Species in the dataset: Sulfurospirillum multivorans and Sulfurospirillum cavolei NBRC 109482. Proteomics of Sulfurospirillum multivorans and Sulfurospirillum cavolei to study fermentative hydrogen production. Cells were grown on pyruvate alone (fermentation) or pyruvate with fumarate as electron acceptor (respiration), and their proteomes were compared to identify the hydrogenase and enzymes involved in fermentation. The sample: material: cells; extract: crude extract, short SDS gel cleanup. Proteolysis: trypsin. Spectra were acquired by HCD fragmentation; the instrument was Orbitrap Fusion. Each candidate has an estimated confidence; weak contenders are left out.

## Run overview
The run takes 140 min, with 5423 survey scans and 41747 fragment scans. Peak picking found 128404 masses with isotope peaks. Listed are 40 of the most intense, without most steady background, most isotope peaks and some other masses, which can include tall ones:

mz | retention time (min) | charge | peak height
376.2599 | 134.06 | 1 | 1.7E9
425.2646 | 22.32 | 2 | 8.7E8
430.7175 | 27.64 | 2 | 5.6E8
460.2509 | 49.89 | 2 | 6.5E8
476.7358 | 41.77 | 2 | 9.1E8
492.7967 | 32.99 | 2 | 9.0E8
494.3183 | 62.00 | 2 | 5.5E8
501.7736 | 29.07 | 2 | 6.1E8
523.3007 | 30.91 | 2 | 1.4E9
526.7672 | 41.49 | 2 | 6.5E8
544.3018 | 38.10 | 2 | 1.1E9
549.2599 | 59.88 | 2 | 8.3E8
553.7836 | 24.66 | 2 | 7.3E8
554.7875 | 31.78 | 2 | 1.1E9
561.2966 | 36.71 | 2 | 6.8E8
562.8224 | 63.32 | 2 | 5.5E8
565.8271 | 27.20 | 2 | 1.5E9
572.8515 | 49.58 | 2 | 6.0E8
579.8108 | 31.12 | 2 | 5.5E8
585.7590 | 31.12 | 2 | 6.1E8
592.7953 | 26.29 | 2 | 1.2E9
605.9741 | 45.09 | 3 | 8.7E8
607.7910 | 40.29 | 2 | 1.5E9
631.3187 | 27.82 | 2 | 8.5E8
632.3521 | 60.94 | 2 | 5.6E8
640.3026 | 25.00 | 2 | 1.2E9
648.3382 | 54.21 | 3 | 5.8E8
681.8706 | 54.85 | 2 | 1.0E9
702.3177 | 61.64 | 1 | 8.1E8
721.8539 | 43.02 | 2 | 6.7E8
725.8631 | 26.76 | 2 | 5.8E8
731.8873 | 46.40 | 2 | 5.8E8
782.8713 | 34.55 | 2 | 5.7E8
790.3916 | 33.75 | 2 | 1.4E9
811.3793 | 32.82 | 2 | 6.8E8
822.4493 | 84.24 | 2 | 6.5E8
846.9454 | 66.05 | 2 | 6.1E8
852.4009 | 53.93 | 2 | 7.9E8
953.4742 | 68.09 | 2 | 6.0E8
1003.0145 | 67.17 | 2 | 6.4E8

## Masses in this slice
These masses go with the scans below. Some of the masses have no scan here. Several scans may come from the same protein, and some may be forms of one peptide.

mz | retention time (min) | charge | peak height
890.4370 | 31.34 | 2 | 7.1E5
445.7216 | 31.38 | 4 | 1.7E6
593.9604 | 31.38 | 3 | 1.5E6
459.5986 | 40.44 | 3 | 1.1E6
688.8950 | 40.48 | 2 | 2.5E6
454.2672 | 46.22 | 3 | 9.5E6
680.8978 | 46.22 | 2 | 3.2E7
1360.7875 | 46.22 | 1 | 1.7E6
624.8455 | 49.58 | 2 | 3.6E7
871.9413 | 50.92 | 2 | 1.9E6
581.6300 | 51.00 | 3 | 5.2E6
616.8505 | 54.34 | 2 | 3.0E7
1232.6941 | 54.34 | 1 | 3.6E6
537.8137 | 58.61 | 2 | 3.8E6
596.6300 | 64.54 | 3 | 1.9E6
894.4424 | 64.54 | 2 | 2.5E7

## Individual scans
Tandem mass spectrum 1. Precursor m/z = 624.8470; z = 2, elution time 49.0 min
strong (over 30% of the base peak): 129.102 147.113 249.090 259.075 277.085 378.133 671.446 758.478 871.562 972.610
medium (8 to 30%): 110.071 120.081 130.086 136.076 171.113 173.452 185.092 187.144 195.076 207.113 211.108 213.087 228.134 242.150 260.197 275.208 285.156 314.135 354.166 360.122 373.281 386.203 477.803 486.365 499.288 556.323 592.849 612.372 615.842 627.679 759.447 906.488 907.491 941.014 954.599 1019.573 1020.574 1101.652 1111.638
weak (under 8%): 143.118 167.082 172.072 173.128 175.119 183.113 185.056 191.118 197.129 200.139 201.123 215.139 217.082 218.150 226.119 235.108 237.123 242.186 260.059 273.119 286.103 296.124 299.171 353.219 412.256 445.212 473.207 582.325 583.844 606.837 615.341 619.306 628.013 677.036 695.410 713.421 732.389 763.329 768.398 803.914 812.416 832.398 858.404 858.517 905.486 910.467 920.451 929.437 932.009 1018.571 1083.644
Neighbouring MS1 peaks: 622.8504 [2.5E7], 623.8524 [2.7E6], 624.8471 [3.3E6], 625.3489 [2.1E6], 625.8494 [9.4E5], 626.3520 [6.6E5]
Putative peptide: M(+15.99)ETLSGQLLLK (99%)
From: Methyl-accepting chemotaxis protein (SMUL_0810, A0AA86DXJ5)
Peak identities: 129.102: y1-H2O | 130.086: y1-NH3 | 147.113: y1 | 173.128: int(LS-CO) | 183.113: int(LS-H2O) | 187.144: int(TL-CO) | 197.129: int(TL-H2O) | 201.123: int(LS) | 213.087: b2-CH4SO | 215.139: int(TL) | 242.150: int(QL) | 242.186: y2-H2O | 249.090: a2 | 259.075: b2-H2O | 260.197: y2 | 273.119: int(SGQ) | 277.085: b2 | 299.171: int(GQL) | 314.135: b3-CH4SO | 360.122: b3-H2O | 373.281: y3 | 378.133: b3 | 386.203: int(LSGQ) | 412.256: int(GQLL) | 473.207: b4-H2O | 477.803: y9-H2O²⁺ | 486.365: y4 | 592.849: prec-CH4SO²⁺ | 615.842: prec-H2O²⁺ | 671.446: y6 | 758.478: y7 | 763.329: b7 | 812.416: b8-CH4SO | 858.404: b8-H2O | 871.562: y8 | 954.599: y9-H2O | 972.610: y9 | 1083.644: y10-H2O | 1101.652: y10

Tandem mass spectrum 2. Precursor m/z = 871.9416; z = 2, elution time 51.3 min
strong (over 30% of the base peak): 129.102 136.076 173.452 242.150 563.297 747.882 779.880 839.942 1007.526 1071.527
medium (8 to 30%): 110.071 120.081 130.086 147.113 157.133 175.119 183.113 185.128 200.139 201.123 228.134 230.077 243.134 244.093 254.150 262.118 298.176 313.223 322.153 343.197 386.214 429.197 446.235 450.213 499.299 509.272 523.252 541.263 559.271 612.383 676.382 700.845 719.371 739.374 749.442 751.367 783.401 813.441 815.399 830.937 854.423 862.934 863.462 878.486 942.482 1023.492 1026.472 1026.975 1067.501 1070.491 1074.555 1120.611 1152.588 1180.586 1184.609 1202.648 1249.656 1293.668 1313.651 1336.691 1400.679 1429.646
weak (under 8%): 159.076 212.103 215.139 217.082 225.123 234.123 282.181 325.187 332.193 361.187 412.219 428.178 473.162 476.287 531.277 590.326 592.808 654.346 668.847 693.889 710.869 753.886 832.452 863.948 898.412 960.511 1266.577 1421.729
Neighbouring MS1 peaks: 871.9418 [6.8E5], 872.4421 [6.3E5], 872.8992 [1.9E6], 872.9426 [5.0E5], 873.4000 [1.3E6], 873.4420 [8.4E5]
Putative peptide: LAGTSEIEEHILQM(+15.99)R (99%)
From: Methyl-accepting chemotaxis protein (SMUL_0810, A0AA86DXJ5)
Peak identities: 110.071: immonium H | 157.133: a2 | 175.119: y1 | 185.128: b2 | 242.150: b3 | 322.153: y2 | 325.187: b4-H2O | 343.197: b4 | 386.214: y3-CH4SO | 412.219: b5-H2O | 450.213: y3 | 499.299: y4-CH4SO | 531.277: a6 | 541.263: b6-H2O | 559.271: b6 | 563.297: y4 | 592.808: y9²⁺ | 612.383: y5-CH4SO | 654.346: b7-H2O | 668.847: y11-CH4SO²⁺ | 676.382: y5 | 700.845: y11²⁺ | 719.371: y12-CH4SO²⁺ | 747.882: y13-CH4SO²⁺ | 749.442: y6-CH4SO | 751.367: y12²⁺ | 779.880: y13²⁺ | 783.401: y14-CH4SO²⁺ | 813.441: y6 | 815.399: y14²⁺ | 839.942: prec-CH4SO²⁺ | 862.934: prec-H2O²⁺ | 878.486: y7-CH4SO | 942.482: y7 | 1007.526: y8-CH4SO | 1067.501: b10 | 1071.527: y8 | 1120.611: y9-CH4SO | 1152.588: a11 | 1180.586: b11 | 1184.609: y9 | 1249.656: y10-CH4SO | 1293.668: b12 | 1313.651: y10 | 1336.691: y11-CH4SO | 1400.679: y11 | 1421.729: b13

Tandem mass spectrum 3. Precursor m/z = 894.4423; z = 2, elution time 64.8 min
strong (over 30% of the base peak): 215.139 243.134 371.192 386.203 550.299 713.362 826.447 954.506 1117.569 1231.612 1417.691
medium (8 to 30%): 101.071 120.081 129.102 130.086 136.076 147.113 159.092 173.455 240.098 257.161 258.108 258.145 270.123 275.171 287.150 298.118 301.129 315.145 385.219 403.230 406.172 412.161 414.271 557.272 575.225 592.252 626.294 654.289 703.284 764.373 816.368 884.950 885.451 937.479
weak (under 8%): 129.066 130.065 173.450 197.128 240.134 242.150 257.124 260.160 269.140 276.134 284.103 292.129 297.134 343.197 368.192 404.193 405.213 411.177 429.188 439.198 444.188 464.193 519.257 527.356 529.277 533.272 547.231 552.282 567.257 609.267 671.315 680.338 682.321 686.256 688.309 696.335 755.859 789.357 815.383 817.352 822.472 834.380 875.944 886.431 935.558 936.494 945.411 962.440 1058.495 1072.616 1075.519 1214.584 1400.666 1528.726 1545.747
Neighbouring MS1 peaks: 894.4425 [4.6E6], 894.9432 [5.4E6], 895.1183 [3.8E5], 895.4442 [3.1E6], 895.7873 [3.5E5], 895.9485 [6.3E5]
Putative peptide: LEQWNYQIYFQQK (99%)
From: Methyl-accepting chemotaxis protein (SMUL_0810, A0AA86DXJ5)
Peak identities: 101.071: immonium Q | 120.081: immonium F | 129.102: y1-H2O | 130.086: y1-NH3 | 136.076: immonium Y | 147.113: y1 | 159.092: immonium W | 215.139: a2 | 240.098: int(EQ-H2O) | 242.150: int(QI) | 243.134: b2 | 257.124: int(QQ) | 257.161: y2-H2O | 258.108: int(EQ) | 258.145: y2-NH3 | 275.171: y2 | 276.134: int(FQ) | 287.150: int(QW-CO) | 292.129: int(YQ) | 301.129: int(WN) | 315.145: int(QW) | 343.197: a3 | 371.192: b3 | 385.219: y3-H2O | 386.203: y3-NH3 | 403.230: y3 | 404.193: int(FQQ) | 405.213: y6-NH3²⁺ | 406.172: int(NYQ) | 429.188: int(QWN) | 439.198: int(YFQ) | 444.188: int(EQW) | 464.193: int(WNY) | 519.257: int(NYQI) | 529.277: a4 | 533.272: y4-NH3 | 550.299: y4 | 552.282: int(QIYF) | 557.272: b4 | 567.257: int(YFQQ) | 592.252: int(QWNY) | 654.289: b5-NH3 | 671.315: b5 | 696.335: y5-NH3 | 713.362: y5 | 816.368: b6-H2O | 817.352: b6-NH3 | 826.447: y6 | 834.380: b6 | 937.479: y7-NH3 | 945.411: b7-NH3 | 954.506: y7 | 962.440: b7 | 1058.495: b8-NH3 | 1075.519: b8 | 1117.569: y8 | 1214.584: y9-NH3 | 1231.612: y9 | 1400.666: y10-NH3 | 1417.691: y10 | 1528.726: y11-NH3 | 1545.747: y11

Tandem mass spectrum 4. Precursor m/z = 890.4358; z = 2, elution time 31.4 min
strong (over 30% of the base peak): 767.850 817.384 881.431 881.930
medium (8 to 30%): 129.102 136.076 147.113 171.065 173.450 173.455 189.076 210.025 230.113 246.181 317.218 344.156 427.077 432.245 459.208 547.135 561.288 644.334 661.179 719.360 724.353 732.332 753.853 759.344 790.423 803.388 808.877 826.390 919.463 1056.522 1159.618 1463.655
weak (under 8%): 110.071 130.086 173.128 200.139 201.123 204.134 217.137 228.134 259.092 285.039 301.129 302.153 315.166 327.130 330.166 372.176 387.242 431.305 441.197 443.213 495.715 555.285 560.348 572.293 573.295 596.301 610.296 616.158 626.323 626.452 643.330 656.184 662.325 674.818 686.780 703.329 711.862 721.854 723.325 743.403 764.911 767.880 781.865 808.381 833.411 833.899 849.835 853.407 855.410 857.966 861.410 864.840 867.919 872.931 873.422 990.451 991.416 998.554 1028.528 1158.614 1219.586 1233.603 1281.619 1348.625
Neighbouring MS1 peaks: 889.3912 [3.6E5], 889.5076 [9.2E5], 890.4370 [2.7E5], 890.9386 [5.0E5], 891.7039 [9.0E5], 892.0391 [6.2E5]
Putative peptide: NLDRYKEHYEDAVK (99%)
From: Methyl-accepting chemotaxis protein (SMUL_0810, A0AA86DXJ5)
Peak identities: 110.071: immonium H | 129.102: y1-H2O | 130.086: y1-NH3 | 136.076: immonium Y | 147.113: y1 | 200.139: a2 | 228.134: b2 | 246.181: y2 | 301.129: int(HY) | 315.166: a3 | 317.218: y3 | 432.245: y4 | 561.288: y5 | 610.296: b9²⁺ | 662.325: b5 | 674.818: b10²⁺ | 719.360: y11²⁺ | 723.325: b11-H2O²⁺ | 724.353: y6 | 732.332: b11²⁺ | 767.850: b12²⁺ | 790.423: b6 | 808.381: b13-H2O²⁺ | 808.877: b13-NH3²⁺ | 817.384: b13²⁺ | 833.411: y13²⁺ | 861.410: y7 | 881.431: prec-H2O²⁺ | 881.930: prec-NH3²⁺ | 919.463: b7 | 990.451: y8 | 1028.528: a8 | 1056.522: b8 | 1219.586: b9 | 1281.619: y10 | 1348.625: b10 | 1463.655: b11

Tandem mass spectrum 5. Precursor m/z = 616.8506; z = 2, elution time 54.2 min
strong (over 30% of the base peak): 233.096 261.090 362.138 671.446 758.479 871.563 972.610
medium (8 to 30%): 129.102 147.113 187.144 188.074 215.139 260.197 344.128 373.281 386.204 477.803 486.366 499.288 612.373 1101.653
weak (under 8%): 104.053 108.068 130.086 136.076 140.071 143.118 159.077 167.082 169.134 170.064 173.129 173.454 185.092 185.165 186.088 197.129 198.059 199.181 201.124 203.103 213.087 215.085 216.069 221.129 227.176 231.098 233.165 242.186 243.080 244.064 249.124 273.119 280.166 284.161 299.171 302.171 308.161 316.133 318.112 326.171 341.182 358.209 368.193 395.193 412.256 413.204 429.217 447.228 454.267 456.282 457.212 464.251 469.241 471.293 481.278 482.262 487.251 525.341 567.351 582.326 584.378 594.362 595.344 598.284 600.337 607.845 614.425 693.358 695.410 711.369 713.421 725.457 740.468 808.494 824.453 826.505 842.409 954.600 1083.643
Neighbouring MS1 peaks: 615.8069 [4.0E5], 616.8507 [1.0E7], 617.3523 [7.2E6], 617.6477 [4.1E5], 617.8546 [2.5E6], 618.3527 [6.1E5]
Against scan 1, the neutral mass is about 15.99 Da lighter. Shared peaks include that scan's y2, y3, y4, y6, y7, y8, y9 and y10. Moved by the same mass: that scan's b2 to 261.090, b3 to 362.138.
Putative peptide: METLSGQLLLK (99%)
From: Methyl-accepting chemotaxis protein (SMUL_0810, A0AA86DXJ5)
Peak identities: 104.053: immonium M | 129.102: y1-H2O | 130.086: y1-NH3 | 147.113: y1 | 173.129: int(LS-CO) | 186.088: int(GQ) | 187.144: int(TL-CO) | 197.129: int(TL-H2O) | 199.181: int(LL-CO) | 201.124: int(LS) | 203.103: int(ET-CO) | 213.087: int(ET-H2O) | 215.139: int(TL) | 227.176: int(LL) | 231.098: int(ET) | 233.096: a2 | 242.186: y2-H2O | 243.080: b2-H2O | 260.197: y2 | 261.090: b2 | 273.119: int(SGQ) | 284.161: int(TLS-H2O) | 299.171: int(GQL) | 302.171: int(TLS) | 344.128: b3-H2O | 362.138: b3 | 373.281: y3 | 386.204: int(LSGQ) | 412.256: int(GQLL) | 457.212: b4-H2O | 477.803: y9-H2O²⁺ | 486.366: y4 | 607.845: prec-H2O²⁺ | 614.425: y5 | 671.446: y6 | 740.468: y7-H2O | 758.479: y7 | 842.409: b8-H2O | 871.563: y8 | 954.600: y9-H2O | 972.610: y9 | 1083.643: y10-H2O | 1101.653: y10

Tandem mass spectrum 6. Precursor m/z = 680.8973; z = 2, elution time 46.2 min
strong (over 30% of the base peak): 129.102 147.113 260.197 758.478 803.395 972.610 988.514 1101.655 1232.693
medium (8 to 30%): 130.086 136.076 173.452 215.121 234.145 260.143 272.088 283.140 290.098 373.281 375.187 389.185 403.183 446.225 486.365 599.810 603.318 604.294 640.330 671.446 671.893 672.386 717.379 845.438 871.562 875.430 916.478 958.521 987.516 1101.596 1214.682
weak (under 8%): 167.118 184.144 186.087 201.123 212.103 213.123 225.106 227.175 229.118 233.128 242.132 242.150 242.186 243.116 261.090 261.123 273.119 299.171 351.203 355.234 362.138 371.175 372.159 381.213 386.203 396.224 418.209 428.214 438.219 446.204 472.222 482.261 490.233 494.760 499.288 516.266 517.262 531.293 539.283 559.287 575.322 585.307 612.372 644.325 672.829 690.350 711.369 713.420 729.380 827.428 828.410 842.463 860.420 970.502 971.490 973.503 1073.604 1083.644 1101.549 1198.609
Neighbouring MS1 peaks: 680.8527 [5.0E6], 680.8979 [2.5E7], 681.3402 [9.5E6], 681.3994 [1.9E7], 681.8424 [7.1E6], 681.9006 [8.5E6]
Relative to scan 5, this peptide measures about 128.09 Da heavier. Shared peaks include scan 5's y2, y3, y4, y6, y7, y8, y9 and y10. Shifted by that mass: that scan's b2 to 389.185 (b3 here), b3 to 490.233 (b4 here).
Putative peptide: KMETLSGQLLLK (99%)
From: Methyl-accepting chemotaxis protein (SMUL_0810, A0AA86DXJ5)
Peak identities: 129.102: y1-H2O | 130.086: y1-NH3 | 147.113: y1 | 186.087: int(GQ) | 201.123: int(LS) | 227.175: int(LL) | 242.132: b2-H2O | 242.150: int(QL) | 242.186: y2-H2O | 243.116: b2-NH3 | 260.143: b2 | 260.197: y2 | 261.090: int(ME) | 273.119: int(SGQ) | 299.171: int(GQL) | 355.234: int(QLL) | 362.138: int(MET) | 371.175: b3-H2O | 372.159: b3-NH3 | 373.281: y3 | 386.203: int(LSGQ) | 389.185: b3 | 438.219: b8²⁺ | 472.222: b4-H2O | 486.365: y4 | 490.233: b4 | 494.760: b9²⁺ | 575.322: a5 | 585.307: b5-H2O | 603.318: b5 | 671.446: y6 | 671.893: prec-H2O²⁺ | 672.386: prec-NH3²⁺ | 690.350: b6 | 758.478: y7 | 871.562: y8 | 875.430: b8 | 970.502: b9-H2O | 971.490: b9-NH3 | 972.610: y9 | 988.514: b9 | 1073.604: a10 | 1083.644: y10-H2O | 1101.596: b10 | 1101.655: y10 | 1214.682: b11 | 1232.693: y11
Further peaks fit a co-eluting peptide: SSDILQISAPDSK, 2+, precursor 680.85. Ions: 234.145: y2 | 290.098: b3 | 403.183: b4 | 446.225: y4 | 516.266: b5 | 517.262: y5 | 604.294: y6 | 644.325: b6 | 717.379: y7 | 845.438: y8 | 958.521: y9

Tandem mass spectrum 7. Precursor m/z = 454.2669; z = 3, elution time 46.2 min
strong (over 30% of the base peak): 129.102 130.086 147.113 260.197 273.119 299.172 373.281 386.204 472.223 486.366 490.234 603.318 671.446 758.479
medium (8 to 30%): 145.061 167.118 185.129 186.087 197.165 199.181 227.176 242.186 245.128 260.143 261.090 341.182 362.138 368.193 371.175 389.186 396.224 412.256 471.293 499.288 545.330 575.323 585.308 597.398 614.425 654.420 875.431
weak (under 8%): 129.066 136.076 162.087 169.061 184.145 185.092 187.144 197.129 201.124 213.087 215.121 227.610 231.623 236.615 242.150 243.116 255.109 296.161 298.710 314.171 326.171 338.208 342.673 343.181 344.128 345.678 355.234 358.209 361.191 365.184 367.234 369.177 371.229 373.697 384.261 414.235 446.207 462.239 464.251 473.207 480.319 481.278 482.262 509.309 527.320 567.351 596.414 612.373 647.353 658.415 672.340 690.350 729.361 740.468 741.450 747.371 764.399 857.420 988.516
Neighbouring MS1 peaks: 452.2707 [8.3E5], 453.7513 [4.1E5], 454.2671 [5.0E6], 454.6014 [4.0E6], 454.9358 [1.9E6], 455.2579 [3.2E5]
The same neutral mass as scan 6, in a different charge state and at about the same time. The peaks in common include scan 6's b8, b9, y1, y2, y3, y4, y6 and y7.
Putative peptide: KMETLSGQLLLK (99%)
From: Methyl-accepting chemotaxis protein (SMUL_0810, A0AA86DXJ5)
Peak identities: 129.102: y1-H2O | 130.086: y1-NH3 | 145.061: int(SG) | 147.113: y1 | 186.087: int(GQ) | 187.144: y3²⁺ | 199.181: int(LL-CO) | 201.124: int(LS) | 227.176: int(LL) | 236.615: b4-H2O²⁺ | 242.150: int(QL) | 242.186: y2-H2O | 243.116: b2-NH3 | 255.109: int(SGQ-H2O) | 260.143: b2 | 260.197: y2 | 261.090: int(ME) | 273.119: int(SGQ) | 299.172: int(GQL) | 344.128: int(MET-H2O) | 345.678: b6²⁺ | 355.234: int(QLL) | 361.191: a3 | 362.138: int(MET) | 365.184: b7-H2O²⁺ | 371.175: b3-H2O | 371.229: y7-NH3²⁺ | 373.281: y3 | 386.204: int(LSGQ) | 389.186: b3 | 412.256: int(GQLL) | 462.239: a4 | 472.223: b4-H2O | 473.207: b4-NH3 | 486.366: y4 | 490.234: b4 | 575.323: a5 | 585.308: b5-H2O | 597.398: y5-NH3 | 603.318: b5 | 614.425: y5 | 654.420: y6-NH3 | 671.446: y6 | 672.340: b6-H2O | 690.350: b6 | 729.361: b7-H2O | 740.468: y7-H2O | 741.450: y7-NH3 | 747.371: b7 | 758.479: y7 | 857.420: b8-H2O | 875.431: b8 | 988.516: b9

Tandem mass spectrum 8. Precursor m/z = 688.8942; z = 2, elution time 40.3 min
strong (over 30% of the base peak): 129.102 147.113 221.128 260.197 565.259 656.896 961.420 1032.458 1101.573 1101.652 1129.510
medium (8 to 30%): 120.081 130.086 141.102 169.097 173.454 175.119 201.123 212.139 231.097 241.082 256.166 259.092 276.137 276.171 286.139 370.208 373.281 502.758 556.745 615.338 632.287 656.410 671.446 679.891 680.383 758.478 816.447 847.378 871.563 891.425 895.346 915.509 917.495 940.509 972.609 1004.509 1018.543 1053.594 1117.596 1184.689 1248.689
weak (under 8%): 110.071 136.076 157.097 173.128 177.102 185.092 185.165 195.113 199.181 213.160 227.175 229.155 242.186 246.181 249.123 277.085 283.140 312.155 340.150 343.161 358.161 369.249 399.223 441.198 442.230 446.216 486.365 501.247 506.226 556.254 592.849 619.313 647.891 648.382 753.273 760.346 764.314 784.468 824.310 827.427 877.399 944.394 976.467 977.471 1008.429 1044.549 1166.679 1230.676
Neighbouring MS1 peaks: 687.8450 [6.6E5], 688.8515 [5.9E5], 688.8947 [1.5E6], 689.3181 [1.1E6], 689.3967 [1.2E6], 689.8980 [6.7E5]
Against scan 6, this peptide measures about 15.99 Da heavier. Recurring here: that scan's y2, y3, y4, y6, y7, y8, y9 and y10. Shifted by that mass, divided by the ion's charge: that scan's b2 to 276.137, b4 to 506.226, b5 to 619.313, b8 to 891.425, b8²⁺ to 446.216.
Putative peptide: KM(+15.99)ETLSGQLLLK (99%)
From: Methyl-accepting chemotaxis protein (SMUL_0810, A0AA86DXJ5)
Peak identities: 129.102: y1-H2O | 130.086: y1-NH3 | 147.113: y1 | 212.139: b2-CH4SO | 242.186: y2-H2O | 260.197: y2 | 276.137: b2 | 373.281: y3 | 442.230: b4-CH4SO | 446.216: b8²⁺ | 486.365: y4 | 502.758: b9²⁺ | 506.226: b4 | 619.313: b5 | 656.896: prec-CH4SO²⁺ | 671.446: y6 | 679.891: prec-H2O²⁺ | 680.383: prec-NH3²⁺ | 758.478: y7 | 827.427: b8-CH4SO | 871.563: y8 | 891.425: b8 | 940.509: b9-CH4SO | 972.609: y9 | 1004.509: b9 | 1053.594: b10-CH4SO | 1101.652: y10 | 1117.596: b10 | 1166.679: b11-CH4SO | 1184.689: y11-CH4SO | 1230.676: b11 | 1248.689: y11
Further peaks fit a co-eluting peptide: FKGEMQPGITLR, 2+, precursor 688.87. Ions: 175.119: y1 | 276.171: b2 | 656.410: y6 | 784.468: y7 | 915.509: y8 | 1044.549: y9 | 1101.573: y10

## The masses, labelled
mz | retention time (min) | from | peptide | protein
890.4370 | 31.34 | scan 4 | NLDRYKEHYEDAVK | Methyl-accepting chemotaxis protein (A0AA86DXJ5)
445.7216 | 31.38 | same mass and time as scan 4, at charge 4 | NLDRYKEHYEDAVK | Methyl-accepting chemotaxis protein (A0AA86DXJ5)
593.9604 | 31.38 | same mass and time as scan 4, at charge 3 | NLDRYKEHYEDAVK | Methyl-accepting chemotaxis protein (A0AA86DXJ5)
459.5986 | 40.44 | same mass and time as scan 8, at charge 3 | KM(+15.99)ETLSGQLLLK | Methyl-accepting chemotaxis protein (A0AA86DXJ5)
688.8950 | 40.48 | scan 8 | KM(+15.99)ETLSGQLLLK | Methyl-accepting chemotaxis protein (A0AA86DXJ5)
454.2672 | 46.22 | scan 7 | KMETLSGQLLLK | Methyl-accepting chemotaxis protein (A0AA86DXJ5)
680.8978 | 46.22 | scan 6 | KMETLSGQLLLK | Methyl-accepting chemotaxis protein (A0AA86DXJ5)
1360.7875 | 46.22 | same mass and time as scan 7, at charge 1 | KMETLSGQLLLK | Methyl-accepting chemotaxis protein (A0AA86DXJ5)
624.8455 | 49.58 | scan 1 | M(+15.99)ETLSGQLLLK | Methyl-accepting chemotaxis protein (A0AA86DXJ5)
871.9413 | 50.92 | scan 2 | LAGTSEIEEHILQM(+15.99)R | Methyl-accepting chemotaxis protein (A0AA86DXJ5)
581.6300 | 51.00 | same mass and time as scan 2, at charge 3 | LAGTSEIEEHILQM(+15.99)R | Methyl-accepting chemotaxis protein (A0AA86DXJ5)
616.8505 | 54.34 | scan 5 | METLSGQLLLK | Methyl-accepting chemotaxis protein (A0AA86DXJ5)
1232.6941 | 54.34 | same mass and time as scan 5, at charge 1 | METLSGQLLLK | Methyl-accepting chemotaxis protein (A0AA86DXJ5)
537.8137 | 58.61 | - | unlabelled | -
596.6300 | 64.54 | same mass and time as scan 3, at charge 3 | LEQWNYQIYFQQK | Methyl-accepting chemotaxis protein (A0AA86DXJ5)
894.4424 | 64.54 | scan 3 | LEQWNYQIYFQQK | Methyl-accepting chemotaxis protein (A0AA86DXJ5)

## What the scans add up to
- Scans 1, 2, 3, 4, 5, 6, 7 and 8: 5 peptides of Methyl-accepting chemotaxis protein (SMUL_0810, A0AA86DXJ5). These scans cover residues 42-95 of its 537 residues.